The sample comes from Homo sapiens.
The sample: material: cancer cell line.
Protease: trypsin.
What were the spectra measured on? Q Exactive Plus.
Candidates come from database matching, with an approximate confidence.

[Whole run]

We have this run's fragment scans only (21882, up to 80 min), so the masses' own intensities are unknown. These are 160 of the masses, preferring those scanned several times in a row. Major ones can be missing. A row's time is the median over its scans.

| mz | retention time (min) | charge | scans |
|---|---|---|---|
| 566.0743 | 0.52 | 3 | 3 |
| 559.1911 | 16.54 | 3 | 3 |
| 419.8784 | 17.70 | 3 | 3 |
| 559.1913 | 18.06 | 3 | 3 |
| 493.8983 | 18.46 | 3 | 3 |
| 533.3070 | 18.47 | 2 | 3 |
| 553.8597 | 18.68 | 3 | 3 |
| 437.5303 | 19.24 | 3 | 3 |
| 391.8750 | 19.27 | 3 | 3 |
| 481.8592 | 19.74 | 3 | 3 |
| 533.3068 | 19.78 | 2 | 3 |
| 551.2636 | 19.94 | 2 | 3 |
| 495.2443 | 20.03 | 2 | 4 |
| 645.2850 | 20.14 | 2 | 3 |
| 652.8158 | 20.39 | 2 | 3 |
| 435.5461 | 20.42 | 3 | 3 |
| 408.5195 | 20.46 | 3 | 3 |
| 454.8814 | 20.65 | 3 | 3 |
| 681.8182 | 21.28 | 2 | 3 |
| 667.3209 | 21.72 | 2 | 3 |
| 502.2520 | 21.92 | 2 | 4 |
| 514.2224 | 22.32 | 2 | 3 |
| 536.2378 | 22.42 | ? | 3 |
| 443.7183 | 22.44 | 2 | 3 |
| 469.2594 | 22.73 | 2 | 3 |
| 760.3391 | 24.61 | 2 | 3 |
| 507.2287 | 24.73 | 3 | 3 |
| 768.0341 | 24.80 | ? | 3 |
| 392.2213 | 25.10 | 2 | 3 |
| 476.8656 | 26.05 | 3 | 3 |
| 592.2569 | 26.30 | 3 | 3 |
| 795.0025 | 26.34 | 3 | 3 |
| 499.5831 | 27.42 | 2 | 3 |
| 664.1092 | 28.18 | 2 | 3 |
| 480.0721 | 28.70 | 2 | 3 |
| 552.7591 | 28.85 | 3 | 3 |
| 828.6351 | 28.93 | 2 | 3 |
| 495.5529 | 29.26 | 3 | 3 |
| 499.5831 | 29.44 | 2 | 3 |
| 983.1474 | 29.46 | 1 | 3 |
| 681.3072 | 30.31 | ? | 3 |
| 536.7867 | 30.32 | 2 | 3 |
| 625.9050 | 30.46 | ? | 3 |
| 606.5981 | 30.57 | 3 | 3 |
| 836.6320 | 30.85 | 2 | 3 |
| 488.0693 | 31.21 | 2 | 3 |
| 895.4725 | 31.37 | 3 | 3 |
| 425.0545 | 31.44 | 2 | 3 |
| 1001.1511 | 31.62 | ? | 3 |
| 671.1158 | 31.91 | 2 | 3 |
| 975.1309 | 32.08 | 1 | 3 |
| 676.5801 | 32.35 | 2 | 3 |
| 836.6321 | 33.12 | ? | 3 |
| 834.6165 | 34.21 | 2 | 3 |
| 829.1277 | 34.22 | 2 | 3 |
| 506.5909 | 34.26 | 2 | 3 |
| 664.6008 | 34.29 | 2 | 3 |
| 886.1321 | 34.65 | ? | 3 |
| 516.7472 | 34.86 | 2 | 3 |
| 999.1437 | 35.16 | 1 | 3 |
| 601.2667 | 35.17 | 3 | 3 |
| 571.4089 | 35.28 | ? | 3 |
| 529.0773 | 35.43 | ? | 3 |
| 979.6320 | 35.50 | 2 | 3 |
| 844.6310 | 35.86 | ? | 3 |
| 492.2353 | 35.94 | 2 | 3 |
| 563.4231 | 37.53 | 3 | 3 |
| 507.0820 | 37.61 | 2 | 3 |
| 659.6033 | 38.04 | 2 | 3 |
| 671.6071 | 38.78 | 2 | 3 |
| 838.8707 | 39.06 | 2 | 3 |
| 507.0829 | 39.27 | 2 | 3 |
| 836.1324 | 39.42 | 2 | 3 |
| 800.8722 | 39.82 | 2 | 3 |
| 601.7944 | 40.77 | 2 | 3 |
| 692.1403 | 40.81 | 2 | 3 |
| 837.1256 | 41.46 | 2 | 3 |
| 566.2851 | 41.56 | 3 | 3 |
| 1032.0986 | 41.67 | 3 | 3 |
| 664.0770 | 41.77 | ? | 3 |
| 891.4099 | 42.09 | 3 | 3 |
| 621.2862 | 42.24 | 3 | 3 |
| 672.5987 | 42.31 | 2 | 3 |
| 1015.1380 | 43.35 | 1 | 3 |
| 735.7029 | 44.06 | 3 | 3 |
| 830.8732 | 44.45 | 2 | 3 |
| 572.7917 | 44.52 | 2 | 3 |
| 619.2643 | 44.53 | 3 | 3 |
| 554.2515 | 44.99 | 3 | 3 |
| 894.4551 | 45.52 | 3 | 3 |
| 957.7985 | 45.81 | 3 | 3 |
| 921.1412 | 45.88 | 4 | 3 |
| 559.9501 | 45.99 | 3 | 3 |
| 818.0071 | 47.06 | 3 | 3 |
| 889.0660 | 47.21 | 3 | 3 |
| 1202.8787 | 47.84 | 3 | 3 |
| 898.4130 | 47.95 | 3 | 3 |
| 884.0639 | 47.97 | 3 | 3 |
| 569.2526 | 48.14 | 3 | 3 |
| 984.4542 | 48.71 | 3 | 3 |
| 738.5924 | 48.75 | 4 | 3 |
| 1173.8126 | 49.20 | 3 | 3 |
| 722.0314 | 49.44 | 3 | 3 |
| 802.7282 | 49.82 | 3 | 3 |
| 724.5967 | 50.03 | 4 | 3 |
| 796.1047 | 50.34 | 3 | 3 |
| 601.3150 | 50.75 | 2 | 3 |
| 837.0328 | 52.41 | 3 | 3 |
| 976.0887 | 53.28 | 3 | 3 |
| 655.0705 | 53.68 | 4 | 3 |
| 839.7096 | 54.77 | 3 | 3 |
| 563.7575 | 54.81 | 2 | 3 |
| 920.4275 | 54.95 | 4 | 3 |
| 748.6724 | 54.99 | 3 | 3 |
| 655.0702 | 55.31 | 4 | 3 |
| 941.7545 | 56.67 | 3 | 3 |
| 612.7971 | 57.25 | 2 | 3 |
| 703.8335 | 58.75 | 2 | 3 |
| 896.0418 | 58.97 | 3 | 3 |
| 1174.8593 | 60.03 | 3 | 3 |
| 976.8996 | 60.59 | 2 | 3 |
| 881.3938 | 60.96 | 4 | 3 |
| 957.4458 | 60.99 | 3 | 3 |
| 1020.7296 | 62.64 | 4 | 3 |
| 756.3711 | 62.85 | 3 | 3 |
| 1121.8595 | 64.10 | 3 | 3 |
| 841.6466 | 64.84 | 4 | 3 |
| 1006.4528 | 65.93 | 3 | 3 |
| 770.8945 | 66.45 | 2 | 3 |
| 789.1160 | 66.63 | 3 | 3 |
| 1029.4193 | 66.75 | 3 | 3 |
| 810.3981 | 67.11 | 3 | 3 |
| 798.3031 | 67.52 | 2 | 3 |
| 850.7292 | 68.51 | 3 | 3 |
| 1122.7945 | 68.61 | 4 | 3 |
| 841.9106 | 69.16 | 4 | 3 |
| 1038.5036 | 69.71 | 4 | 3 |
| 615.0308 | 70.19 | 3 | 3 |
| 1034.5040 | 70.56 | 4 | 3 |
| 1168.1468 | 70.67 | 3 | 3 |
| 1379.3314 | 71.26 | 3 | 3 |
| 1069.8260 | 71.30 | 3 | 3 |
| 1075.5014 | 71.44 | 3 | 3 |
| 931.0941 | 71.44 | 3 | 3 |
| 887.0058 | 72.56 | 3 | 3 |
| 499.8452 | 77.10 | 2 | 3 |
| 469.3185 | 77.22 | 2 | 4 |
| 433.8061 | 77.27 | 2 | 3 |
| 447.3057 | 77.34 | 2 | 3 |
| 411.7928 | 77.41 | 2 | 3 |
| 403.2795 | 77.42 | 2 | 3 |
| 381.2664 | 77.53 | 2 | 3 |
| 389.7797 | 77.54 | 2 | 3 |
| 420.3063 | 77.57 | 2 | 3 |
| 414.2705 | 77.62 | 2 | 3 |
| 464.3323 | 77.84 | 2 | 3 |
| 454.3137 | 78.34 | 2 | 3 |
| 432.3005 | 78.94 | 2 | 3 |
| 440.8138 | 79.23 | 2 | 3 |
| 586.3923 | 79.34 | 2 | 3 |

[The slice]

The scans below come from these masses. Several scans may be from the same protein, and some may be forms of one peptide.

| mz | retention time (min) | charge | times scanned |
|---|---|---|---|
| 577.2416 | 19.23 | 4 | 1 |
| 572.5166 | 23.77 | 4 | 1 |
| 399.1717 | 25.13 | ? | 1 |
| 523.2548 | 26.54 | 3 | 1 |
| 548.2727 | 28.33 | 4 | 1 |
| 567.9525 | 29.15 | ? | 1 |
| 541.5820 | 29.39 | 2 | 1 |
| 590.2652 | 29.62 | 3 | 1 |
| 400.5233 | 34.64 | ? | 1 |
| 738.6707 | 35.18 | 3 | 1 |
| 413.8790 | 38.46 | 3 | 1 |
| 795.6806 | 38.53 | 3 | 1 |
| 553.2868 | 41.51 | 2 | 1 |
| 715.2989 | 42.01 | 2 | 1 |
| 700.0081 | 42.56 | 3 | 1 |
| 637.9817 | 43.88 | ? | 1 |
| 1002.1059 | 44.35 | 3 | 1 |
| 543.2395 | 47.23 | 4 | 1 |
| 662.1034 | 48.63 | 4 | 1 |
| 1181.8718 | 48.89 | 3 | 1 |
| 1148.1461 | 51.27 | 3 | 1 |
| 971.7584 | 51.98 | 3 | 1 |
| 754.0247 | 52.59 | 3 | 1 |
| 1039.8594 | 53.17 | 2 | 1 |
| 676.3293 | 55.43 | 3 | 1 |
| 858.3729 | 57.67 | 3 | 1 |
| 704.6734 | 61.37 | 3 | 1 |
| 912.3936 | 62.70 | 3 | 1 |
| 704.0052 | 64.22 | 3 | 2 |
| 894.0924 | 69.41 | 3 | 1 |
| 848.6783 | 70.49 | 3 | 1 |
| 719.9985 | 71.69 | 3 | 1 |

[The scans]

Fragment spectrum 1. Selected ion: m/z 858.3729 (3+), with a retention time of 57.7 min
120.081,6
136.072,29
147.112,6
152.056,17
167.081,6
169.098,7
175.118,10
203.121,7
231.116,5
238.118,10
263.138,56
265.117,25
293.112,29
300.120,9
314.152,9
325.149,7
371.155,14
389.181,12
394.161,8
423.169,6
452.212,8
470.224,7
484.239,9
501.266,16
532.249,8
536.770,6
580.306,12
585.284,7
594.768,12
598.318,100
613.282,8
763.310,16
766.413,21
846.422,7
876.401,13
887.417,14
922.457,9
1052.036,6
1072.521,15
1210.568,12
Possible identities:
1. YETPSDAIEVIS[+79.9663]PASS[+79.9663]PAPPQEK (55%)
2. YETPSDAIEVIS[+79.9663]PAS[+79.9663]SPAPPQEK (15%)
3. YETPS[+79.9663]DAIEVISPASS[+79.9663]PAPPQEK (15%)
Protein: Nuclear receptor corepressor 1 (NCOR1, O75376)
Interpreted peaks, taking the likeliest candidate:
120.081,6 = ?
136.072,29 = ?
147.112,6 = y1
152.056,17 = ?
167.081,6 = ?
169.098,7 = internal-PA
175.118,10 = ?
203.121,7 = ?
231.116,5 = ?
238.118,10 = ?
263.138,56 = ?
265.117,25 = a2
293.112,29 = b2
300.120,9 = internal-PSD
314.152,9 = ?
325.149,7 = ?
371.155,14 = internal-PSDA
389.181,12 = ?
394.161,8 = b3
423.169,6 = ?
452.212,8 = internal-PPQE
470.224,7 = ?
484.239,9 = y4-NH3
501.266,16 = y4
532.249,8 = ?
536.770,6 = ?
580.306,12 = y5-H2O
585.284,7 = ?
594.768,12 = y11++
598.318,100 = y5
613.282,8 = internal-PSDAIE
763.310,16 = ?
766.413,21 = y7
846.422,7 = ?
876.401,13 = ?
887.417,14 = ?
922.457,9 = y9-H3PO4
1052.036,6 = ?
1072.521,15 = ?
1210.568,12 = ?

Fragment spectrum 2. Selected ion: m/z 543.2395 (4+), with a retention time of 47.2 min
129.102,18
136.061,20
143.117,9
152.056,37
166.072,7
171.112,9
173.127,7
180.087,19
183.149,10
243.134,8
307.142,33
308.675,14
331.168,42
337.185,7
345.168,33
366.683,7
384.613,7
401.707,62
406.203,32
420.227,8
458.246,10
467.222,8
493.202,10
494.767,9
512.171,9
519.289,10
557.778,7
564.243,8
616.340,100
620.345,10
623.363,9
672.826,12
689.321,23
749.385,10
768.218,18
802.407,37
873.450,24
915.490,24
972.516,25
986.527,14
Possible identities:
1. KT[+79.9663]SDANETEDHLESLIC[+57.0215]K (55%)
2. KTS[+79.9663]DANETEDHLESLIC[+57.0215]K (35%)
Protein: Nuclear cap-binding protein subunit 1 (NCBP1, Q09161)
Interpreted peaks, taking the likeliest candidate:
129.102,18 = y1-H2O
136.061,20 = ?
143.117,9 = ?
152.056,37 = ?
166.072,7 = ?
171.112,9 = ?
173.127,7 = ?
180.087,19 = ?
183.149,10 = ?
243.134,8 = ?
307.142,33 = y2
308.675,14 = ?
331.168,42 = ?
337.185,7 = ?
345.168,33 = ?
366.683,7 = y6-NH3++
384.613,7 = ?
401.707,62 = ?
406.203,32 = ?
420.227,8 = y3
458.246,10 = ?
467.222,8 = ?
493.202,10 = ?
494.767,9 = ?
512.171,9 = b4
519.289,10 = ?
557.778,7 = y9++
564.243,8 = ?
616.340,100 = ?
620.345,10 = y5
623.363,9 = ?
672.826,12 = y11++
689.321,23 = ?
749.385,10 = y6
768.218,18 = ?
802.407,37 = ?
873.450,24 = ?
915.490,24 = ?
972.516,25 = ?
986.527,14 = ?

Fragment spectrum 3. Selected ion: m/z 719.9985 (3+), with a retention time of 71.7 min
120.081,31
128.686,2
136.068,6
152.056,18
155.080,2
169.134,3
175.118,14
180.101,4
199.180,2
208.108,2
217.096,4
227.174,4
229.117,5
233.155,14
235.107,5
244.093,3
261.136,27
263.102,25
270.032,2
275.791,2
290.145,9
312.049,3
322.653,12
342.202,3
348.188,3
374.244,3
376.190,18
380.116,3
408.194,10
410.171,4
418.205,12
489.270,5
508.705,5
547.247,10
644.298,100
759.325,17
Possible identities:
1. FDLLFIM[+15.9949]LDQM[+15.9949]DPEQDR (99%)
Protein: DNA replication licensing factor MCM3 (MCM3, P25205)
Interpreted peaks:
120.081,31 = imm. F
128.686,2 = ?
136.068,6 = ?
152.056,18 = ?
155.080,2 = ?
169.134,3 = ?
175.118,14 = y1
180.101,4 = ?
199.180,2 = internal-LL-CO
208.108,2 = ?
217.096,4 = ?
227.174,4 = internal-LL
229.117,5 = internal-DL
233.155,14 = ?
235.107,5 = a2
244.093,3 = internal-DQ
261.136,27 = ?
263.102,25 = b2
270.032,2 = ?
275.791,2 = ?
290.145,9 = y2
312.049,3 = ?
322.653,12 = y5++
342.202,3 = internal-DLL
348.188,3 = a3
374.244,3 = internal-LLF
376.190,18 = b3
380.116,3 = ?
408.194,10 = internal-FIM[+15.9949]
410.171,4 = ?
418.205,12 = y3
489.270,5 = b4
508.705,5 = y8-H2O++
547.247,10 = y4
644.298,100 = y5
759.325,17 = y6

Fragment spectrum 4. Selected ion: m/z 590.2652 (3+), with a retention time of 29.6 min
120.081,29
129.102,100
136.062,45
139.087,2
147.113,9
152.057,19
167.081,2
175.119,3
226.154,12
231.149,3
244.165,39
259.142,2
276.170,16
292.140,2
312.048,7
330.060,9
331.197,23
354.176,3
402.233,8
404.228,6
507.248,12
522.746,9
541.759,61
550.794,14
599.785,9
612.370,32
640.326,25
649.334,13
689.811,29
Possible identities: no peptide assigned

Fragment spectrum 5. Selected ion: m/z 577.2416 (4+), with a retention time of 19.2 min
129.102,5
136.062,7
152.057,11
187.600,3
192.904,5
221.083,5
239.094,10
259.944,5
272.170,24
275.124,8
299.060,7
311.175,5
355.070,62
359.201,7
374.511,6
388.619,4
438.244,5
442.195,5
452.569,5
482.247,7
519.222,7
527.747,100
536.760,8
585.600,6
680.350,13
Possible identities:
1. HHSSSSQSGSSIQRHS[+79.9663]PS[+79.9663]PR (20%)
2. HHS[+79.9663]SSSQSGSSIQRHSPS[+79.9663]PR (10%)
3. HHSSSS[+79.9663]QSGSSIQRHSPS[+79.9663]PR (5%)
4. HHSSS[+79.9663]SQSGSSIQRHSPS[+79.9663]PR (5%)
Protein: Zinc finger CCCH domain-containing protein 13 (ZC3H13, Q5T200), if the peptide is right
Interpreted peaks, taking the likeliest candidate:
129.102,5 = ?
136.062,7 = ?
152.057,11 = ?
187.600,3 = ?
192.904,5 = ?
221.083,5 = ?
239.094,10 = ?
259.944,5 = ?
272.170,24 = y2
275.124,8 = b2
299.060,7 = ?
311.175,5 = ?
355.070,62 = ?
359.201,7 = ?
374.511,6 = ?
388.619,4 = ?
438.244,5 = y4-H3PO4
442.195,5 = y10+++
452.569,5 = ?
482.247,7 = ?
519.222,7 = y13+++
527.747,100 = ?
536.760,8 = ?
585.600,6 = ?
680.350,13 = ?

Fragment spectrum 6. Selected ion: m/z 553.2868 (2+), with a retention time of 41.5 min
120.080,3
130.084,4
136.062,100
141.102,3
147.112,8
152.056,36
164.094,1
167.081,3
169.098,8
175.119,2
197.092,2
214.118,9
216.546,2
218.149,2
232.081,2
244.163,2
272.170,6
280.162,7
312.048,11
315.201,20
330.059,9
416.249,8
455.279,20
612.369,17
Possible identities:
1. VNLS[+79.9663]PVTPAK (99%)
Protein: Capping protein-inhibiting regulator of actin dynamics (CRACD, Q6ZU35)
Interpreted peaks:
120.080,3 = ?
130.084,4 = y1-NH3
136.062,100 = ?
141.102,3 = ?
147.112,8 = y1
152.056,36 = ?
164.094,1 = ?
167.081,3 = ?
169.098,8 = ?
175.119,2 = ?
197.092,2 = b2-NH3
214.118,9 = b2
216.546,2 = ?
218.149,2 = y2
232.081,2 = ?
244.163,2 = ?
272.170,6 = ?
280.162,7 = ?
312.048,11 = ?
315.201,20 = y3
330.059,9 = ?
416.249,8 = y4
455.279,20 = ?
612.369,17 = y6

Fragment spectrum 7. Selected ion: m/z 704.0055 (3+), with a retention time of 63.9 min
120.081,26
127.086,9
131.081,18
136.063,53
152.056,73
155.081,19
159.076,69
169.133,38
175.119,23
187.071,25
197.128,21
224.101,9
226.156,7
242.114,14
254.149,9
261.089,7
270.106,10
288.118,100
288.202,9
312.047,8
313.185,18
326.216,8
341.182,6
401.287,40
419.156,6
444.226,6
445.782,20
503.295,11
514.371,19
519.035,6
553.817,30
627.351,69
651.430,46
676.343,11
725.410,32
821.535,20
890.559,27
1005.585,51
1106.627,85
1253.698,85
Possible identities:
1. TGEMSGPVFTDS[+79.9663]GIHIILR (99%)
Protein: Peptidyl-prolyl cis-trans isomerase NIMA-interacting 1 (PIN1, Q13526)
Interpreted peaks:
120.081,26 = imm. F
127.086,9 = internal-GP-CO
131.081,18 = a2
136.063,53 = ?
152.056,73 = ?
155.081,19 = internal-GP
159.076,69 = b2
169.133,38 = internal-PV-CO
175.119,23 = y1
187.071,25 = internal-GE
197.128,21 = internal-PV
224.101,9 = internal-SGP-H2O
226.156,7 = ?
242.114,14 = internal-SGP
254.149,9 = internal-GPV
261.089,7 = internal-EM
270.106,10 = b3-H2O
288.118,100 = b3
288.202,9 = y2
312.047,8 = ?
313.185,18 = ?
326.216,8 = y5++
341.182,6 = internal-SGPV
401.287,40 = y3
419.156,6 = b4
444.226,6 = ?
445.782,20 = y8-H3PO4++
503.295,11 = y9-H3PO4++
514.371,19 = y4
519.035,6 = ?
553.817,30 = y10-H3PO4++
627.351,69 = y11-H3PO4++
651.430,46 = y5
676.343,11 = y11++
725.410,32 = y13-H3PO4++
821.535,20 = y7
890.559,27 = y8-H3PO4
1005.585,51 = y9-H3PO4
1106.627,85 = y10-H3PO4
1253.698,85 = y11-H3PO4

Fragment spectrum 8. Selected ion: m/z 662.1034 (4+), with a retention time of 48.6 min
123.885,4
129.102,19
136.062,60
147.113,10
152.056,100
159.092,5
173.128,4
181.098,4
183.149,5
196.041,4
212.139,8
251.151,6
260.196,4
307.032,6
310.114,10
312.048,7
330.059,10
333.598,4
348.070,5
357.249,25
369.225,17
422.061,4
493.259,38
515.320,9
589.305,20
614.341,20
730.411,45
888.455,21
Possible identities:
1. KT[+79.9663]PEVVQSTRPIIEGSISQGTPIK (70%)
2. KTPEVVQS[+79.9663]TRPIIEGSISQGTPIK (10%)
3. KTPEVVQSTRPIIEGS[+79.9663]ISQGTPIK (5%)
Protein: Nuclear receptor corepressor 1 (NCOR1, O75376)
Interpreted peaks, taking the likeliest candidate:
123.885,4 = ?
129.102,19 = y1-H2O
136.062,60 = ?
147.113,10 = y1
152.056,100 = ?
159.092,5 = ?
173.128,4 = ?
181.098,4 = ?
183.149,5 = ?
196.041,4 = ?
212.139,8 = b2-H3PO4
251.151,6 = ?
260.196,4 = y2
307.032,6 = ?
310.114,10 = b2
312.048,7 = ?
330.059,10 = ?
333.598,4 = ?
348.070,5 = ?
357.249,25 = y3
369.225,17 = ?
422.061,4 = ?
493.259,38 = ?
515.320,9 = y5
589.305,20 = ?
614.341,20 = ?
730.411,45 = y7
888.455,21 = ?

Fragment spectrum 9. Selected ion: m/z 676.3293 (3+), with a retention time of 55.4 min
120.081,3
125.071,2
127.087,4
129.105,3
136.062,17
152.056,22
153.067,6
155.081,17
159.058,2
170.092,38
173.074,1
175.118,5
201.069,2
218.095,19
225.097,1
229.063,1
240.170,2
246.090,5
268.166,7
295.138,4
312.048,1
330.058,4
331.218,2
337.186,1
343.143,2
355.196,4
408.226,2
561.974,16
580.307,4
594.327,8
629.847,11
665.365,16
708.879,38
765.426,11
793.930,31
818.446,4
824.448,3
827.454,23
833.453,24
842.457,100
Possible identities:
1. NMPGLSAATLASLGGTS[+79.9663]SRR (35%)
2. NMPGLSAATLASLGGTSS[+79.9663]RR (25%)
3. NMPGLSAATLASLGGT[+79.9663]SSRR (20%)
4. NMPGLSAATLAS[+79.9663]LGGTSSRR (10%)
Protein: Leucine-rich repeat flightless-interacting protein 1 (LRRFIP1, Q32MZ4)
Interpreted peaks, taking the likeliest candidate:
120.081,3 = ?
125.071,2 = ?
127.087,4 = internal-PG-CO
129.105,3 = ?
136.062,17 = ?
152.056,22 = ?
153.067,6 = ?
155.081,17 = internal-PG
159.058,2 = ?
170.092,38 = ?
173.074,1 = ?
175.118,5 = y1
201.069,2 = ?
218.095,19 = a2
225.097,1 = ?
229.063,1 = b2-NH3
240.170,2 = ?
246.090,5 = b2
268.166,7 = internal-PGL
295.138,4 = ?
312.048,1 = ?
330.058,4 = ?
331.218,2 = y2
337.186,1 = ?
343.143,2 = b3
355.196,4 = internal-PGLS
408.226,2 = y8-H3PO4++
561.974,16 = ?
580.307,4 = ?
594.327,8 = y12-H3PO4++
629.847,11 = y13-H3PO4++
665.365,16 = y14-H3PO4++
708.879,38 = y15-H3PO4++
765.426,11 = y16-H3PO4++
793.930,31 = y17-H3PO4++
818.446,4 = ?
824.448,3 = ?
827.454,23 = ?
833.453,24 = ?
842.457,100 = y18-H3PO4++

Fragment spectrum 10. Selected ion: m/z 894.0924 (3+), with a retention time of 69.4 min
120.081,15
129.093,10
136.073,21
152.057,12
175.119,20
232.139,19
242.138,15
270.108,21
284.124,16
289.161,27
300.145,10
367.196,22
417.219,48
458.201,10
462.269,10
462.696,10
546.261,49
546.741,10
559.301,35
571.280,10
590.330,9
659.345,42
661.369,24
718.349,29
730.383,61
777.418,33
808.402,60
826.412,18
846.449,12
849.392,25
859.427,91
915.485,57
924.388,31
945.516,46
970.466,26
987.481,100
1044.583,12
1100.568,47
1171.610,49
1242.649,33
Possible identities:
1. PS[+79.9663]SLLGAAM[+15.9949]PASTSAAALQEALENAGR (50%)
2. PSS[+79.9663]LLGAAM[+15.9949]PASTSAAALQEALENAGR (50%)
Protein: Nuclear pore complex protein Nup155 (NUP155, O75694)
Interpreted peaks, taking the likeliest candidate:
120.081,15 = ?
129.093,10 = ?
136.073,21 = ?
152.057,12 = ?
175.119,20 = y1
232.139,19 = y2
242.138,15 = ?
270.108,21 = ?
284.124,16 = ?
289.161,27 = ?
300.145,10 = ?
367.196,22 = b4-H3PO4
417.219,48 = y4
458.201,10 = ?
462.269,10 = ?
462.696,10 = ?
546.261,49 = y5
546.741,10 = ?
559.301,35 = ?
571.280,10 = ?
590.330,9 = ?
659.345,42 = y6
661.369,24 = ?
718.349,29 = ?
730.383,61 = y7
777.418,33 = ?
808.402,60 = ?
826.412,18 = b9-H3PO4
846.449,12 = ?
849.392,25 = ?
859.427,91 = y8
915.485,57 = ?
924.388,31 = b9
945.516,46 = ?
970.466,26 = y9-NH3
987.481,100 = y9
1044.583,12 = ?
1100.568,47 = y10
1171.610,49 = y11
1242.649,33 = y12

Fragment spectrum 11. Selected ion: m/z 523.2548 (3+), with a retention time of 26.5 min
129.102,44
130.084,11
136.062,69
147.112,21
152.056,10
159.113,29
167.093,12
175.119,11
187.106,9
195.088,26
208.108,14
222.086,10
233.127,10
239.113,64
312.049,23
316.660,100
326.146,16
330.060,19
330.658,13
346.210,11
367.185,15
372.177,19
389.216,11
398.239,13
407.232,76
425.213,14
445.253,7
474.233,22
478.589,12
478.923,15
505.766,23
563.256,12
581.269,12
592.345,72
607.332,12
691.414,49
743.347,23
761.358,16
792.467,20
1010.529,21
Possible identities:
1. THSVSS[+79.9663]PTVGKPYK (80%)
2. THSVS[+79.9663]SPTVGKPYK (15%)
Protein: Zinc finger protein Eos (IKZF4, Q9H2S9)
Interpreted peaks, taking the likeliest candidate:
129.102,44 = y1-H2O
130.084,11 = y1-NH3
136.062,69 = ?
147.112,21 = y1
152.056,10 = ?
159.113,29 = ?
167.093,12 = ?
175.119,11 = ?
187.106,9 = ?
195.088,26 = ?
208.108,14 = ?
222.086,10 = ?
233.127,10 = ?
239.113,64 = b2
312.049,23 = ?
316.660,100 = ?
326.146,16 = b3
330.060,19 = ?
330.658,13 = ?
346.210,11 = y6++
367.185,15 = ?
372.177,19 = ?
389.216,11 = y3-H2O
398.239,13 = ?
407.232,76 = y3
425.213,14 = b4
445.253,7 = ?
474.233,22 = ?
478.589,12 = ?
478.923,15 = ?
505.766,23 = ?
563.256,12 = ?
581.269,12 = b11++
592.345,72 = y5
607.332,12 = ?
691.414,49 = y6
743.347,23 = ?
761.358,16 = ?
792.467,20 = y7
1010.529,21 = ?

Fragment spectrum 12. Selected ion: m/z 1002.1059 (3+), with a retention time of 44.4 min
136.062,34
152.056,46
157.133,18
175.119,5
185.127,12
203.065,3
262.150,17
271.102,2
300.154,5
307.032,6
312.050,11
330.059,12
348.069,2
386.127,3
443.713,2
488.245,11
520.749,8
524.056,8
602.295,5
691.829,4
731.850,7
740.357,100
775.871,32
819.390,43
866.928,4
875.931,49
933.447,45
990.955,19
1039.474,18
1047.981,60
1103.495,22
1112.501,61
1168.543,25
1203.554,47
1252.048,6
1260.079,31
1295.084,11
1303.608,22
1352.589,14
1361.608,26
Possible identities:
1. ALDSNS[+79.9663]LENDDLSAPGREPGHFNPESR (80%)
2. ALDS[+79.9663]NSLENDDLSAPGREPGHFNPESR (15%)
Protein: Leucine-rich repeat flightless-interacting protein 1 (LRRFIP1, Q32MZ4)
Interpreted peaks, taking the likeliest candidate:
136.062,34 = ?
152.056,46 = ?
157.133,18 = a2
175.119,5 = y1
185.127,12 = b2
203.065,3 = internal-DS
262.150,17 = y2
271.102,2 = ?
300.154,5 = b3
307.032,6 = ?
312.050,11 = ?
330.059,12 = ?
348.069,2 = ?
386.127,3 = ?
443.713,2 = y7++
488.245,11 = y4
520.749,8 = y9++
524.056,8 = ?
602.295,5 = y5
691.829,4 = y12++
731.850,7 = y13-NH3++
740.357,100 = y13++
775.871,32 = y14++
819.390,43 = y15++
866.928,4 = y16-H2O++
875.931,49 = y16++
933.447,45 = y17++
990.955,19 = y18++
1039.474,18 = y19-NH3++
1047.981,60 = y19++
1103.495,22 = y20-H2O++
1112.501,61 = y20++
1168.543,25 = ?
1203.554,47 = y22-H3PO4++
1252.048,6 = ?
1260.079,31 = ?
1295.084,11 = ?
1303.608,22 = ?
1352.589,14 = ?
1361.608,26 = y25-H3PO4++

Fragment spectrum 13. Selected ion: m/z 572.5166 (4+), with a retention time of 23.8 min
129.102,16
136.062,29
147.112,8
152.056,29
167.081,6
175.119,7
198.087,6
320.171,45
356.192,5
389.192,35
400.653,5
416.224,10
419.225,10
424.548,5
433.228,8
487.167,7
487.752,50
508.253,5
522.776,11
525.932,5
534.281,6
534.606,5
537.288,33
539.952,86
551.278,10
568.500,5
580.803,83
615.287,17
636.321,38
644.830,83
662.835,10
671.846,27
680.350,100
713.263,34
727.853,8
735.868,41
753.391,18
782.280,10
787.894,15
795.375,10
Possible identities:
1. RYS[+79.9663]PESQAQSVHHQRPGSR (99%)
Protein: Nuclear receptor corepressor 1 (NCOR1, O75376)
Interpreted peaks:
129.102,16 = ?
136.062,29 = ?
147.112,8 = ?
152.056,29 = ?
167.081,6 = ?
175.119,7 = y1
198.087,6 = ?
320.171,45 = b2
356.192,5 = ?
389.192,35 = b3-H3PO4
400.653,5 = b6++
416.224,10 = y4
419.225,10 = y7++
424.548,5 = ?
433.228,8 = ?
487.167,7 = b3
487.752,50 = y8++
508.253,5 = ?
522.776,11 = ?
525.932,5 = ?
534.281,6 = ?
534.606,5 = ?
537.288,33 = y9++
539.952,86 = ?
551.278,10 = ?
568.500,5 = ?
580.803,83 = y10++
615.287,17 = b5-H3PO4
636.321,38 = y11-NH3++
644.830,83 = y11++
662.835,10 = ?
671.846,27 = y12-NH3++
680.350,100 = y12++
713.263,34 = b5
727.853,8 = ?
735.868,41 = y13-NH3++
753.391,18 = ?
782.280,10 = b6-H2O
787.894,15 = y14++
795.375,10 = ?

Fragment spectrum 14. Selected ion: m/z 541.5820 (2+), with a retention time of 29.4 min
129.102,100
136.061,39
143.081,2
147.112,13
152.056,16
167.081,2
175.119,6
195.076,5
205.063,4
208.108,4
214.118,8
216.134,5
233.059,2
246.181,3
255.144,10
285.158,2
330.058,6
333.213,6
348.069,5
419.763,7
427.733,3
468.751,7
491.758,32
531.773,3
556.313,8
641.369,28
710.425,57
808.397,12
Possible identities: not identified

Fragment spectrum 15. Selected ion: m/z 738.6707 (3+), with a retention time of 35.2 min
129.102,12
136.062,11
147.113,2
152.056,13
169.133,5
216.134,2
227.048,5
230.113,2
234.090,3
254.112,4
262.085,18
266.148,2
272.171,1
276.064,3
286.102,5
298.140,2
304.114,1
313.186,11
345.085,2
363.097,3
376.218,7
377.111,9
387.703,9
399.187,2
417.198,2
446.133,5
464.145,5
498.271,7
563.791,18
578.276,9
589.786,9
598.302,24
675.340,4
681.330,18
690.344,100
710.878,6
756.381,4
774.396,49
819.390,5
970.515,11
Possible identities:
1. TC[+57.0215]DSITPSKSS[+79.9663]PVPVSDTQK (70%)
2. TC[+57.0215]DSIT[+79.9663]PSKSSPVPVSDTQK (15%)
3. TC[+57.0215]DSITPSKS[+79.9663]SPVPVSDTQK (10%)
Protein: Nucleolar protein 8 (NOL8, Q76FK4)
Interpreted peaks, taking the likeliest candidate:
129.102,12 = y1-H2O
136.062,11 = ?
147.113,2 = y1
152.056,13 = ?
169.133,5 = ?
216.134,2 = ?
227.048,5 = ?
230.113,2 = ?
234.090,3 = a2
254.112,4 = ?
262.085,18 = b2
266.148,2 = ?
272.171,1 = ?
276.064,3 = ?
286.102,5 = internal-SDT-H2O
298.140,2 = ?
304.114,1 = internal-SDT
313.186,11 = internal-PSK
345.085,2 = internal-C[+57.0215]DS-H2O
363.097,3 = internal-C[+57.0215]DS
376.218,7 = y3
377.111,9 = b3
387.703,9 = y7++
399.187,2 = internal-PVSD
417.198,2 = internal-DSIT
446.133,5 = b4-H2O
464.145,5 = b4
498.271,7 = ?
563.791,18 = y11-H3PO4++
578.276,9 = y5
589.786,9 = ?
598.302,24 = ?
675.340,4 = ?
681.330,18 = ?
690.344,100 = ?
710.878,6 = ?
756.381,4 = y7-H2O
774.396,49 = y7
819.390,5 = y15++
970.515,11 = y9

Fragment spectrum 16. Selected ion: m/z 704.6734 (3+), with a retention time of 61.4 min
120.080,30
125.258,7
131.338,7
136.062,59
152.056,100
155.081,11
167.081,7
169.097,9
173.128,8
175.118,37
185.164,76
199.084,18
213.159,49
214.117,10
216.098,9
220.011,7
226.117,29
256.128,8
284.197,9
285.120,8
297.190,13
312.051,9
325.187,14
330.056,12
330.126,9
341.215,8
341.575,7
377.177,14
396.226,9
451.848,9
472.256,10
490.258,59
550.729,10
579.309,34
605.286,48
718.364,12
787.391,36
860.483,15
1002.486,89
Possible identities:
1. LVAAASPSAMLSQS[+79.9663]LDLSDR (85%)
Protein: Unconventional myosin-IXb (MYO9B, Q13459)
Interpreted peaks:
120.080,30 = ?
125.258,7 = ?
131.338,7 = ?
136.062,59 = ?
152.056,100 = ?
155.081,11 = ?
167.081,7 = ?
169.097,9 = ?
173.128,8 = ?
175.118,37 = y1
185.164,76 = a2
199.084,18 = ?
213.159,49 = b2
214.117,10 = internal-AAA
216.098,9 = internal-SQ
220.011,7 = ?
226.117,29 = ?
256.128,8 = internal-ASP
284.197,9 = b3
285.120,8 = ?
297.190,13 = ?
312.051,9 = ?
325.187,14 = ?
330.056,12 = ?
330.126,9 = ?
341.215,8 = ?
341.575,7 = ?
377.177,14 = y3
396.226,9 = ?
451.848,9 = ?
472.256,10 = y4-H2O
490.258,59 = y4
550.729,10 = y9++
579.309,34 = ?
605.286,48 = y5
718.364,12 = y6
787.391,36 = y7-H3PO4
860.483,15 = ?
1002.486,89 = y9-H3PO4

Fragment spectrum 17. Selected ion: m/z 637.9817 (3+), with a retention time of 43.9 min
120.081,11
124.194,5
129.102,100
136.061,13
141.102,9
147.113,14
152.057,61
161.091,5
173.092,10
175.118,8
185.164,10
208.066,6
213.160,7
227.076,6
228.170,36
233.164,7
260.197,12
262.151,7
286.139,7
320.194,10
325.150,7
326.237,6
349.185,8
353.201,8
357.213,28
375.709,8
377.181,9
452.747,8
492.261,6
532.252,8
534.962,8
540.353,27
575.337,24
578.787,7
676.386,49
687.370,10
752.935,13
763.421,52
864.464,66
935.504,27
Possible identities:
1. VKEPS[+79.9663]VQEATSTSDILK (99%)
Protein: Serine/arginine repetitive matrix protein 1 (SRRM1, Q8IYB3)
Interpreted peaks:
120.081,11 = ?
124.194,5 = ?
129.102,100 = y1-H2O
136.061,13 = ?
141.102,9 = ?
147.113,14 = y1
152.057,61 = ?
161.091,5 = ?
173.092,10 = internal-AT
175.118,8 = ?
185.164,10 = ?
208.066,6 = ?
213.160,7 = ?
227.076,6 = ?
228.170,36 = b2
233.164,7 = ?
260.197,12 = y2
262.151,7 = ?
286.139,7 = ?
320.194,10 = ?
325.150,7 = ?
326.237,6 = ?
349.185,8 = ?
353.201,8 = ?
357.213,28 = b3
375.709,8 = b7-H3PO4++
377.181,9 = ?
452.747,8 = ?
492.261,6 = ?
532.252,8 = ?
534.962,8 = ?
540.353,27 = ?
575.337,24 = y5
578.787,7 = ?
676.386,49 = y6
687.370,10 = ?
752.935,13 = ?
763.421,52 = y7
864.464,66 = y8
935.504,27 = y9

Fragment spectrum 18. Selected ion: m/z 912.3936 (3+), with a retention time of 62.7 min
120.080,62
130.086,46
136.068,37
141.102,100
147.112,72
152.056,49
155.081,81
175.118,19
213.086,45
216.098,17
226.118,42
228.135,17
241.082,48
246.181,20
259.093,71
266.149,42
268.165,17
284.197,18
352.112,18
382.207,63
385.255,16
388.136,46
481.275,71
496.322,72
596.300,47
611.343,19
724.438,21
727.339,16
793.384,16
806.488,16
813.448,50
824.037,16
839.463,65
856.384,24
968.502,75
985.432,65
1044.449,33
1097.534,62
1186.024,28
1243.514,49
Possible identities:
1. S[+79.9663]VPGLNVDMEEEEEEEDIDHLVK (90%)
Protein: Synaptotagmin-like protein 4 (SYTL4, Q96C24)
Interpreted peaks:
120.080,62 = ?
130.086,46 = y1-NH3
136.068,37 = ?
141.102,100 = ?
147.112,72 = y1
152.056,49 = ?
155.081,81 = ?
175.118,19 = ?
213.086,45 = ?
216.098,17 = ?
226.118,42 = ?
228.135,17 = ?
241.082,48 = ?
246.181,20 = y2
259.093,71 = ?
266.149,42 = b3-H3PO4
268.165,17 = internal-PGL
284.197,18 = ?
352.112,18 = ?
382.207,63 = internal-PGLN
385.255,16 = ?
388.136,46 = internal-EEE
481.275,71 = internal-PGLNV
496.322,72 = y4
596.300,47 = internal-PGLNVD
611.343,19 = y5
724.438,21 = y6
727.339,16 = ?
793.384,16 = ?
806.488,16 = ?
813.448,50 = ?
824.037,16 = ?
839.463,65 = y7
856.384,24 = ?
968.502,75 = y8
985.432,65 = ?
1044.449,33 = y17++
1097.534,62 = y9
1186.024,28 = ?
1243.514,49 = ?

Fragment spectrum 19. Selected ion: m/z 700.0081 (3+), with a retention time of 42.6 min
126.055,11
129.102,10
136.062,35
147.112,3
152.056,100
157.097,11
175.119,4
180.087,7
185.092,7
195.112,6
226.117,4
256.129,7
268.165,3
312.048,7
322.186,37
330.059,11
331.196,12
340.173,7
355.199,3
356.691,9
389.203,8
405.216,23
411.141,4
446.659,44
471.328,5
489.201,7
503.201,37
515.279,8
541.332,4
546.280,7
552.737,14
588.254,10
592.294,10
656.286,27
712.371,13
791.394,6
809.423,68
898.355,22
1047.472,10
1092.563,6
Possible identities: no peptide assigned

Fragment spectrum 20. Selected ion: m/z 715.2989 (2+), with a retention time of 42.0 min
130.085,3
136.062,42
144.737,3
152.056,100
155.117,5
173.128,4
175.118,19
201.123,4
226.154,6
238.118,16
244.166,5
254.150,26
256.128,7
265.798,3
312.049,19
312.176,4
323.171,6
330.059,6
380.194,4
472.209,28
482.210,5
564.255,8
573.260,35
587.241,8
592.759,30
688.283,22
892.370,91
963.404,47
Possible identities:
1. VSS[+79.9663]LAGFTDC[+57.0215]HR (90%)
2. VS[+79.9663]SLAGFTDC[+57.0215]HR (10%)
Protein: Transient receptor potential cation channel subfamily M member 7 (TRPM7, Q96QT4)
Interpreted peaks, taking the likeliest candidate:
130.085,3 = ?
136.062,42 = ?
144.737,3 = ?
152.056,100 = ?
155.117,5 = ?
173.128,4 = ?
175.118,19 = y1
201.123,4 = ?
226.154,6 = ?
238.118,16 = ?
244.166,5 = ?
254.150,26 = ?
256.128,7 = b3-H3PO4
265.798,3 = ?
312.049,19 = ?
312.176,4 = y2
323.171,6 = ?
330.059,6 = ?
380.194,4 = ?
472.209,28 = y3
482.210,5 = y8++
564.255,8 = ?
573.260,35 = y10-H3PO4++
587.241,8 = y4
592.759,30 = ?
688.283,22 = y5
892.370,91 = y7
963.404,47 = y8

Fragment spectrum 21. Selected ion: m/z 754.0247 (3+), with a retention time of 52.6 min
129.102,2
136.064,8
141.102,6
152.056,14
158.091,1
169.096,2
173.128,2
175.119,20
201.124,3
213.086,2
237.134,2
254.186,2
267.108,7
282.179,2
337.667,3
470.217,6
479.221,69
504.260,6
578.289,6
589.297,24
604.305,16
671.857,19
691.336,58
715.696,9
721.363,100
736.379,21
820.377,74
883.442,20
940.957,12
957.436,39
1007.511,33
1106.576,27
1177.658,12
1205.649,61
Possible identities:
1. S[+79.9663]VIDLRPEDVVHESGSLGDR (99%)
Protein: Synaptotagmin-like protein 4 (SYTL4, Q96C24)
Interpreted peaks:
129.102,2 = ?
136.064,8 = ?
141.102,6 = ?
152.056,14 = ?
158.091,1 = y1-NH3
169.096,2 = b2-H3PO4
173.128,2 = internal-SL-CO
175.119,20 = y1
201.124,3 = internal-SL
213.086,2 = ?
237.134,2 = internal-VH
254.186,2 = ?
267.108,7 = internal-HE
282.179,2 = b3-H3PO4
337.667,3 = ?
470.217,6 = y9-H2O++
479.221,69 = y9++
504.260,6 = b9-H3PO4++
578.289,6 = y11++
589.297,24 = ?
604.305,16 = y6
671.857,19 = b12-H3PO4++
691.336,58 = y7
715.696,9 = ?
721.363,100 = parent-H3PO4+++
736.379,21 = b13-H3PO4++
820.377,74 = y8
883.442,20 = y16++
940.957,12 = y17++
957.436,39 = y9
1007.511,33 = b9-H3PO4
1106.576,27 = b10-H3PO4
1177.658,12 = ?
1205.649,61 = b11-H3PO4

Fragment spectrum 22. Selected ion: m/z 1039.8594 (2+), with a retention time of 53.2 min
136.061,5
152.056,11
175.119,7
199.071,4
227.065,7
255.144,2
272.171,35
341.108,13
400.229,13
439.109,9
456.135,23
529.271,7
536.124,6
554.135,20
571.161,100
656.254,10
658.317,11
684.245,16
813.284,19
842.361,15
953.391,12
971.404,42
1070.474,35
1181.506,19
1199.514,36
Possible identities:
1. [+42.0106]-S[+79.9663]DNDDIEVES[+79.9663]DEEQPR (99%)
Protein: Protein max (MAX, P61244)
Interpreted peaks:
136.061,5 = ?
152.056,11 = ?
175.119,7 = y1
199.071,4 = ?
227.065,7 = b2-H3PO4
255.144,2 = y2-NH3
272.171,35 = y2
341.108,13 = b3-H3PO4
400.229,13 = y3
439.109,9 = ?
456.135,23 = b4-H3PO4
529.271,7 = y4
536.124,6 = ?
554.135,20 = ?
571.161,100 = b5-H3PO4
656.254,10 = ?
658.317,11 = y5
684.245,16 = b6-H3PO4
813.284,19 = b7-H3PO4
842.361,15 = y7-H3PO4
953.391,12 = ?
971.404,42 = y8-H3PO4
1070.474,35 = y9-H3PO4
1181.506,19 = ?
1199.514,36 = y10-H3PO4

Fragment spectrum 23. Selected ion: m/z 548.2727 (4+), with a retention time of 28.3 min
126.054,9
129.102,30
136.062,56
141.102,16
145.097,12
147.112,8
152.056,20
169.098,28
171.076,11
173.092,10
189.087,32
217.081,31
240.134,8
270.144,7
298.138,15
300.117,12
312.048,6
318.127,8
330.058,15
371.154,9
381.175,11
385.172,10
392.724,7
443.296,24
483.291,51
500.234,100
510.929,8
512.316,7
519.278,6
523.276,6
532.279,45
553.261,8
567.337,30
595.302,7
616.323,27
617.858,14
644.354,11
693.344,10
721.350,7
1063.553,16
Possible identities:
1. SETAPAETATPAPVEKS[+79.9663]PAKK (90%)
Protein: Histone H1.5 (H1-5, P16401)
Interpreted peaks:
126.054,9 = ?
129.102,30 = y1-H2O
136.062,56 = ?
141.102,16 = internal-AP-CO
145.097,12 = internal-TA-CO
147.112,8 = y1
152.056,20 = ?
169.098,28 = internal-AP
171.076,11 = ?
173.092,10 = internal-TA
189.087,32 = a2
217.081,31 = b2
240.134,8 = internal-APA
270.144,7 = internal-TAP
298.138,15 = internal-PAE
300.117,12 = b3-H2O
312.048,6 = ?
318.127,8 = b3
330.058,15 = ?
371.154,9 = b4-H2O
381.175,11 = ?
385.172,10 = ?
392.724,7 = ?
443.296,24 = y4
483.291,51 = y9-H3PO4++
500.234,100 = ?
510.929,8 = ?
512.316,7 = y5-H3PO4
519.278,6 = ?
523.276,6 = y9-H2O++
532.279,45 = y9++
553.261,8 = ?
567.337,30 = y11-H3PO4++
595.302,7 = ?
616.323,27 = y11++
617.858,14 = y12-H3PO4++
644.354,11 = ?
693.344,10 = ?
721.350,7 = ?
1063.553,16 = y9

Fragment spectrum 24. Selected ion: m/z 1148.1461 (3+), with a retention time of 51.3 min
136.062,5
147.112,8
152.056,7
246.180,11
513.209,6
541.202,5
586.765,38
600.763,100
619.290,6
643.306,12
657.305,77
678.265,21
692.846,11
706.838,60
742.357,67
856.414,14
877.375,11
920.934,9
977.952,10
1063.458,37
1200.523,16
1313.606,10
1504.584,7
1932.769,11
Possible identities: unassigned

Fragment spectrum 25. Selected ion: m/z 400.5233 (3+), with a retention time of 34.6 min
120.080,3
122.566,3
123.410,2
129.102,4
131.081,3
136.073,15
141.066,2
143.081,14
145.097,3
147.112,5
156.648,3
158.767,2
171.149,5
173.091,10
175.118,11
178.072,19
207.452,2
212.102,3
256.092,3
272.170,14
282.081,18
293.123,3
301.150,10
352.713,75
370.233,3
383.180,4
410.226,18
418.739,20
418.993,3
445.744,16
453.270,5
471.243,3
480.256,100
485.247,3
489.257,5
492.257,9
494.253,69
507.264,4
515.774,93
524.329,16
Possible identities:
1. AAS[+79.9663]ADYLRPR (99%)
Protein: Eukaryotic translation initiation factor 4E transporter (EIF4ENIF1, Q9NRA8)
Interpreted peaks:
120.080,3 = ?
122.566,3 = ?
123.410,2 = ?
129.102,4 = ?
131.081,3 = ?
136.073,15 = imm. Y
141.066,2 = ?
143.081,14 = b2
145.097,3 = ?
147.112,5 = ?
156.648,3 = ?
158.767,2 = ?
171.149,5 = ?
173.091,10 = ?
175.118,11 = y1
178.072,19 = ?
207.452,2 = ?
212.102,3 = b3-H3PO4
256.092,3 = ?
272.170,14 = y2
282.081,18 = a3
293.123,3 = ?
301.150,10 = ?
352.713,75 = y5++
370.233,3 = ?
383.180,4 = ?
410.226,18 = y6++
418.739,20 = ?
418.993,3 = ?
445.744,16 = y7++
453.270,5 = ?
471.243,3 = ?
480.256,100 = y8-H3PO4++
485.247,3 = ?
489.257,5 = ?
492.257,9 = ?
494.253,69 = ?
507.264,4 = ?
515.774,93 = y9-H3PO4++
524.329,16 = y4-NH3

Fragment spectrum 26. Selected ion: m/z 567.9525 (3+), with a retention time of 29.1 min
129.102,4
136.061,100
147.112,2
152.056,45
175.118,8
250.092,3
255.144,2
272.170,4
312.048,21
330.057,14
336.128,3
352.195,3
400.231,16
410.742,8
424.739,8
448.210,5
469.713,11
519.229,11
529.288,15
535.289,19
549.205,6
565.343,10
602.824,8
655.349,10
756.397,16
Possible identities:
1. RKDPLTHTSNS[+79.9663]LPR (45%)
2. RKDPLTHTS[+79.9663]NSLPR (40%)
Protein: Spastin (SPAST, Q9UBP0)
Interpreted peaks, taking the likeliest candidate:
129.102,4 = ?
136.061,100 = ?
147.112,2 = ?
152.056,45 = ?
175.118,8 = y1
250.092,3 = ?
255.144,2 = y2-NH3
272.170,4 = y2
312.048,21 = ?
330.057,14 = ?
336.128,3 = ?
352.195,3 = internal-LTH
400.231,16 = b3
410.742,8 = ?
424.739,8 = b7++
448.210,5 = ?
469.713,11 = ?
519.229,11 = ?
529.288,15 = ?
535.289,19 = parent-H3PO4+++
549.205,6 = ?
565.343,10 = ?
602.824,8 = y11-H3PO4++
655.349,10 = y6-H3PO4
756.397,16 = y7-H3PO4

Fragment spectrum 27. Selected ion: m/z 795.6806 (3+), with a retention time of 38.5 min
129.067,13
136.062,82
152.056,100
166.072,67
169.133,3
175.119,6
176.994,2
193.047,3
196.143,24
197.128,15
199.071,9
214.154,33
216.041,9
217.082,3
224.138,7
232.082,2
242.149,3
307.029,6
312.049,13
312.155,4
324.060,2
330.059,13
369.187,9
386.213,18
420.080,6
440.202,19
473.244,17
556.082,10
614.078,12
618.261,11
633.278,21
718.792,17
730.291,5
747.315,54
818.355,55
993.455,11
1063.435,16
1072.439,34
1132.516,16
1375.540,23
Possible identities:
1. QISESTNHIY[+79.9663]SNLANC[+57.0215]SPNR (65%)
2. QISES[+79.9663]TNHIYSNLANC[+57.0215]SPNR (10%)
3. QISEST[+79.9663]NHIYSNLANC[+57.0215]SPNR (5%)
Protein: Mast/stem cell growth factor receptor Kit (KIT, P10721)
Interpreted peaks, taking the likeliest candidate:
129.067,13 = ?
136.062,82 = ?
152.056,100 = ?
166.072,67 = ?
169.133,3 = ?
175.119,6 = y1
176.994,2 = ?
193.047,3 = ?
196.143,24 = ?
197.128,15 = ?
199.071,9 = internal-SE-H2O
214.154,33 = a2
216.041,9 = imm. Y(ph)
217.082,3 = internal-SE
224.138,7 = b2-H2O
232.082,2 = ?
242.149,3 = b2
307.029,6 = ?
312.049,13 = ?
312.155,4 = b3-NH3
324.060,2 = ?
330.059,13 = ?
369.187,9 = y3-NH3
386.213,18 = y3
420.080,6 = ?
440.202,19 = b8-H2O++
473.244,17 = y4
556.082,10 = ?
614.078,12 = ?
618.261,11 = b10-H2O++
633.278,21 = y5
718.792,17 = b12-H2O++
730.291,5 = y6-NH3
747.315,54 = y6
818.355,55 = y7
993.455,11 = b9-NH3
1063.435,16 = y18-H2O++
1072.439,34 = y18++
1132.516,16 = y10
1375.540,23 = y11

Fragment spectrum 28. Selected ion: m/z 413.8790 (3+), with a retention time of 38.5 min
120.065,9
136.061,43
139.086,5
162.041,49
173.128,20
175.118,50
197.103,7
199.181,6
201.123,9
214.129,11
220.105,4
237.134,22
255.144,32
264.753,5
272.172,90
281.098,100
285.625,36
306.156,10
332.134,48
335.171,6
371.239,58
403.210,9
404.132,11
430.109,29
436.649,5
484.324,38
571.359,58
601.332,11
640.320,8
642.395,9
Possible identities:
1. VHS[+79.9663]PPASLVPR (99%)
Protein: Mini-chromosome maintenance complex-binding protein (MCMBP, Q9BTE3)
Interpreted peaks:
120.065,9 = ?
136.061,43 = ?
139.086,5 = ?
162.041,49 = ?
173.128,20 = internal-SL-CO
175.118,50 = y1
197.103,7 = ?
199.181,6 = ?
201.123,9 = internal-SL
214.129,11 = ?
220.105,4 = ?
237.134,22 = b2
255.144,32 = y2-NH3
264.753,5 = ?
272.172,90 = y2
281.098,100 = ?
285.625,36 = ?
306.156,10 = b3-H3PO4
332.134,48 = ?
335.171,6 = y9+++
371.239,58 = y3
403.210,9 = b4-H3PO4
404.132,11 = b3
430.109,29 = ?
436.649,5 = ?
484.324,38 = y4
571.359,58 = y5
601.332,11 = ?
640.320,8 = ?
642.395,9 = y6

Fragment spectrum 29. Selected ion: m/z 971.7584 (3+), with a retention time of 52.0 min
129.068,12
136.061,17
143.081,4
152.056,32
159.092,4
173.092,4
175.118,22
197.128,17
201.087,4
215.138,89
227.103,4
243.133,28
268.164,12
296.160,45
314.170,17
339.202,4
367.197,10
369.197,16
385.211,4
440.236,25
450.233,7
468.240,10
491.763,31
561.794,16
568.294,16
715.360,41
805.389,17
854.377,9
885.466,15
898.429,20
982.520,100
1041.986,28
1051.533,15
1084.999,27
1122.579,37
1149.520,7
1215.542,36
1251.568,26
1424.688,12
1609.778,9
Possible identities:
1. EIAATC[+57.0215]SGTEWGQSSGAAS[+79.9663]PGLFQAGHR (99%)
Protein: Protein numb homolog (NUMB, P49757)
Interpreted peaks:
129.068,12 = ?
136.061,17 = ?
143.081,4 = internal-AA
152.056,32 = ?
159.092,4 = imm. W
173.092,4 = internal-AT
175.118,22 = y1
197.128,17 = ?
201.087,4 = ?
215.138,89 = a2
227.103,4 = ?
243.133,28 = b2
268.164,12 = internal-PGL
296.160,45 = b3-H2O
314.170,17 = b3
339.202,4 = ?
367.197,10 = b4-H2O
369.197,16 = y3
385.211,4 = b4
440.236,25 = y4
450.233,7 = ?
468.240,10 = b5-H2O
491.763,31 = y9++
561.794,16 = y11-H3PO4++
568.294,16 = y5
715.360,41 = y6
805.389,17 = y17-H3PO4++
854.377,9 = y17++
885.466,15 = y8
898.429,20 = y18-H3PO4++
982.520,100 = y9
1041.986,28 = y21-H3PO4++
1051.533,15 = y10-H3PO4
1084.999,27 = ?
1122.579,37 = y11-H3PO4
1149.520,7 = y10
1215.542,36 = ?
1251.568,26 = y25-H3PO4++
1424.688,12 = y15-H3PO4
1609.778,9 = y17-H3PO4

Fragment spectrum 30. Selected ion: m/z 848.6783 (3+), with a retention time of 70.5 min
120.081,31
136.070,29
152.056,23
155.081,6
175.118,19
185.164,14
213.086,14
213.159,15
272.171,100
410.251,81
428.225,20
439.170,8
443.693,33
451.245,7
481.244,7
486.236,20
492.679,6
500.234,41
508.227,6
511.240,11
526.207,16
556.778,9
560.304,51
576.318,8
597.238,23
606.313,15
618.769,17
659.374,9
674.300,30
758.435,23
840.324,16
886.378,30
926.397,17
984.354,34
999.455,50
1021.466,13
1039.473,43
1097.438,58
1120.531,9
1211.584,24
Possible identities:
1. GRLT[+79.9663]PS[+79.9663]PDIIVLS[+79.9663]DNEASS[+79.9663]PR (95%)
Protein: Transcriptional repressor p66-beta (GATAD2B, Q8WXI9)
Interpreted peaks:
120.081,31 = ?
136.070,29 = ?
152.056,23 = ?
155.081,6 = ?
175.118,19 = y1
185.164,14 = internal-IV-CO
213.086,14 = internal-PD
213.159,15 = internal-IV
272.171,100 = y2
410.251,81 = b4-H3PO4
428.225,20 = y4-H3PO4
439.170,8 = y3
443.693,33 = b8-H3PO4++
451.245,7 = ?
481.244,7 = ?
486.236,20 = ?
492.679,6 = b8++
500.234,41 = b9-H3PO4++
508.227,6 = b4
511.240,11 = ?
526.207,16 = y4
556.778,9 = b10-H3PO4++
560.304,51 = ?
576.318,8 = ?
597.238,23 = y5
606.313,15 = b11-H3PO4++
618.769,17 = y11-H3PO4++
659.374,9 = ?
674.300,30 = b6-H3PO4
758.435,23 = ?
840.324,16 = y7
886.378,30 = b8-H3PO4
926.397,17 = ?
984.354,34 = b8
999.455,50 = b9-H3PO4
1021.466,13 = ?
1039.473,43 = ?
1097.438,58 = b9
1120.531,9 = ?
1211.584,24 = ?

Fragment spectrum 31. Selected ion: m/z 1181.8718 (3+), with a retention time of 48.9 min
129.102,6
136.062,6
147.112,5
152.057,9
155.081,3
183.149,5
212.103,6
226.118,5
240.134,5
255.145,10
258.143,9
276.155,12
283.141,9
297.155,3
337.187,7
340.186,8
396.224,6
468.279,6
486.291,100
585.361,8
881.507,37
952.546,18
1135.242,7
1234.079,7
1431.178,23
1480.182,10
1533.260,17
Possible identities:
1. GPGAPGLAHLQES[+79.9663]QAGS[+79.9663]DTDVEEGKAPQAVPLEK (40%)
2. GPGAPGLAHLQES[+79.9663]QAGSDT[+79.9663]DVEEGKAPQAVPLEK (25%)
3. GPGAPGLAHLQESQAGS[+79.9663]DT[+79.9663]DVEEGKAPQAVPLEK (25%)
Protein: Mediator of DNA damage checkpoint protein 1 (MDC1, Q14676)
Interpreted peaks, taking the likeliest candidate:
129.102,6 = y1-H2O
136.062,6 = ?
147.112,5 = y1
152.057,9 = ?
155.081,3 = b2
183.149,5 = ?
212.103,6 = b3
226.118,5 = internal-PQ
240.134,5 = ?
255.145,10 = a4
258.143,9 = y2-H2O
276.155,12 = y2
283.141,9 = b4
297.155,3 = internal-APQ
337.187,7 = ?
340.186,8 = internal-PLE
396.224,6 = internal-PQAV
468.279,6 = y4-H2O
486.291,100 = y4
585.361,8 = y5
881.507,37 = y8
952.546,18 = y9
1135.242,7 = ?
1234.079,7 = ?
1431.178,23 = ?
1480.182,10 = ?
1533.260,17 = ?

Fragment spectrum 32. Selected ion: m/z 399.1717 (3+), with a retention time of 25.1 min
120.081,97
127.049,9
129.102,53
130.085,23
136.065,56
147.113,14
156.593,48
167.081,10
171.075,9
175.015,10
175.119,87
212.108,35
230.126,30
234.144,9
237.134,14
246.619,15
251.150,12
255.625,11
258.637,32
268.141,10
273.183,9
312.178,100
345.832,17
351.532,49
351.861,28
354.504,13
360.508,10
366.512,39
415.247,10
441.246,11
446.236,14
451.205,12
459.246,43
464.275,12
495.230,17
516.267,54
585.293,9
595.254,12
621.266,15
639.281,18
Possible identities:
1. [-17.0265]-QRTSGS[+79.9663]GFHR (40%)
2. [-17.0265]-QRTS[+79.9663]GSGFHR (35%)
3. [-17.0265]-QRT[+79.9663]SGSGFHR (20%)
Protein: Pre-mRNA-splicing regulator WTAP (WTAP, Q15007)
Interpreted peaks, taking the likeliest candidate:
120.081,97 = imm. F
127.049,9 = ?
129.102,53 = ?
130.085,23 = ?
136.065,56 = ?
147.113,14 = ?
156.593,48 = y2++
167.081,10 = ?
171.075,9 = ?
175.015,10 = ?
175.119,87 = y1
212.108,35 = ?
230.126,30 = y3++
234.144,9 = ?
237.134,14 = ?
246.619,15 = ?
251.150,12 = ?
255.625,11 = ?
258.637,32 = y4++
268.141,10 = b2
273.183,9 = ?
312.178,100 = y2
345.832,17 = ?
351.532,49 = ?
351.861,28 = ?
354.504,13 = ?
360.508,10 = ?
366.512,39 = parent-H3PO4+++
415.247,10 = ?
441.246,11 = ?
446.236,14 = ?
451.205,12 = ?
459.246,43 = y3
464.275,12 = ?
495.230,17 = b5-H2O
516.267,54 = y4
585.293,9 = y5-H3PO4
595.254,12 = ?
621.266,15 = ?
639.281,18 = b7-H3PO4

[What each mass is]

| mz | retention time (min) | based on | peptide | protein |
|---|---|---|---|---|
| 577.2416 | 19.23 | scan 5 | HHSSSSQSGSSIQRHS[+79.9663]PS[+79.9663]PR (only a guess) | ZC3H13, if the peptide is right |
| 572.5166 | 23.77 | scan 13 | RYS[+79.9663]PESQAQSVHHQRPGSR | NCOR1 |
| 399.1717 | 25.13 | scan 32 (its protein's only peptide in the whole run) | [-17.0265]-QRTSGS[+79.9663]GFHR (site uncertain) | WTAP (rests on one peptide) |
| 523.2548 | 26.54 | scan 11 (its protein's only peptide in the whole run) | THSVSS[+79.9663]PTVGKPYK (site uncertain) | IKZF4 (rests on one peptide) |
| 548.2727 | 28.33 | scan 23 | SETAPAETATPAPVEKS[+79.9663]PAKK | H1-5 |
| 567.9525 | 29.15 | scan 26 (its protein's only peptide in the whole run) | RKDPLTHTSNS[+79.9663]LPR (site uncertain) | SPAST (rests on one peptide) |
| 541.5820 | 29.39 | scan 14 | unassigned | - |
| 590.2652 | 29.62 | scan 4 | unassigned | - |
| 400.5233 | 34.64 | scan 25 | AAS[+79.9663]ADYLRPR | EIF4ENIF1 |
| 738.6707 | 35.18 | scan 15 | TC[+57.0215]DSITPSKSS[+79.9663]PVPVSDTQK (site uncertain) | NOL8 |
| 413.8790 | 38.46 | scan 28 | VHS[+79.9663]PPASLVPR | MCMBP |
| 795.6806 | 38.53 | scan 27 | QISESTNHIY[+79.9663]SNLANC[+57.0215]SPNR (site uncertain) | KIT |
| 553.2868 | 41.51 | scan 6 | VNLS[+79.9663]PVTPAK | CRACD |
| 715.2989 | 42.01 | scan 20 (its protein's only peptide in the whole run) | VSS[+79.9663]LAGFTDC[+57.0215]HR (site uncertain) | TRPM7 (rests on one peptide) |
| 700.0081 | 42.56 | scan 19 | unassigned | - |
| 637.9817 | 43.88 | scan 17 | VKEPS[+79.9663]VQEATSTSDILK | SRRM1 |
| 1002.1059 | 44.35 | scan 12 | ALDSNS[+79.9663]LENDDLSAPGREPGHFNPESR (site uncertain) | LRRFIP1 |
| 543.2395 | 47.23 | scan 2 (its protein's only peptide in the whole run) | KT[+79.9663]SDANETEDHLESLIC[+57.0215]K (site uncertain) | NCBP1 (rests on one peptide) |
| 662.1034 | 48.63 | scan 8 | KT[+79.9663]PEVVQSTRPIIEGSISQGTPIK (site uncertain) | NCOR1 |
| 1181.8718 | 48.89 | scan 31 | GPGAPGLAHLQES[+79.9663]QAGS[+79.9663]DTDVEEGKAPQAVPLEK (site uncertain) | MDC1 |
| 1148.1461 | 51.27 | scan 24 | unassigned | - |
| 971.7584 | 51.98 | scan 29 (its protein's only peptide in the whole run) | EIAATC[+57.0215]SGTEWGQSSGAAS[+79.9663]PGLFQAGHR | NUMB (rests on one peptide) |
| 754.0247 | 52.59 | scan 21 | S[+79.9663]VIDLRPEDVVHESGSLGDR | SYTL4 |
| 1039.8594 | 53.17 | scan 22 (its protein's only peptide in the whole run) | [+42.0106]-S[+79.9663]DNDDIEVES[+79.9663]DEEQPR | MAX (rests on one peptide) |
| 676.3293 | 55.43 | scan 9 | NMPGLSAATLASLGGTS[+79.9663]SRR (site uncertain) | LRRFIP1 |
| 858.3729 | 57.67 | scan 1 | YETPSDAIEVIS[+79.9663]PASS[+79.9663]PAPPQEK (site uncertain) | NCOR1 |
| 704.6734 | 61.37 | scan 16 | LVAAASPSAMLSQS[+79.9663]LDLSDR | MYO9B |
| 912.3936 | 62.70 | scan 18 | S[+79.9663]VPGLNVDMEEEEEEEDIDHLVK | SYTL4 |
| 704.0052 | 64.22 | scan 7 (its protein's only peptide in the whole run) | TGEMSGPVFTDS[+79.9663]GIHIILR | PIN1 (rests on one peptide) |
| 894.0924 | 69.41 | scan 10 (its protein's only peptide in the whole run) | PS[+79.9663]SLLGAAM[+15.9949]PASTSAAALQEALENAGR (site uncertain) | NUP155 (rests on one peptide) |
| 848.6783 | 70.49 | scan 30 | GRLT[+79.9663]PS[+79.9663]PDIIVLS[+79.9663]DNEASS[+79.9663]PR | GATAD2B |
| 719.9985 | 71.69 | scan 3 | FDLLFIM[+15.9949]LDQM[+15.9949]DPEQDR | MCM3 |

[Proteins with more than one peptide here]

- Scans 1, 8 and 13: 3 peptides of Nuclear receptor corepressor 1 (NCOR1, O75376). These scans cover residues 1366-1389, 1966-1988 and 2100-2118 of its 2440 residues.
- Scans 9 and 12: 2 peptides of Leucine-rich repeat flightless-interacting protein 1 (LRRFIP1, Q32MZ4). These scans cover residues 99-118 and 763-789 of its 808 residues.
- Scans 18 and 21: 2 peptides of Synaptotagmin-like protein 4 (SYTL4, Q96C24). These scans cover residues 274-293 and 296-318 of its 671 residues.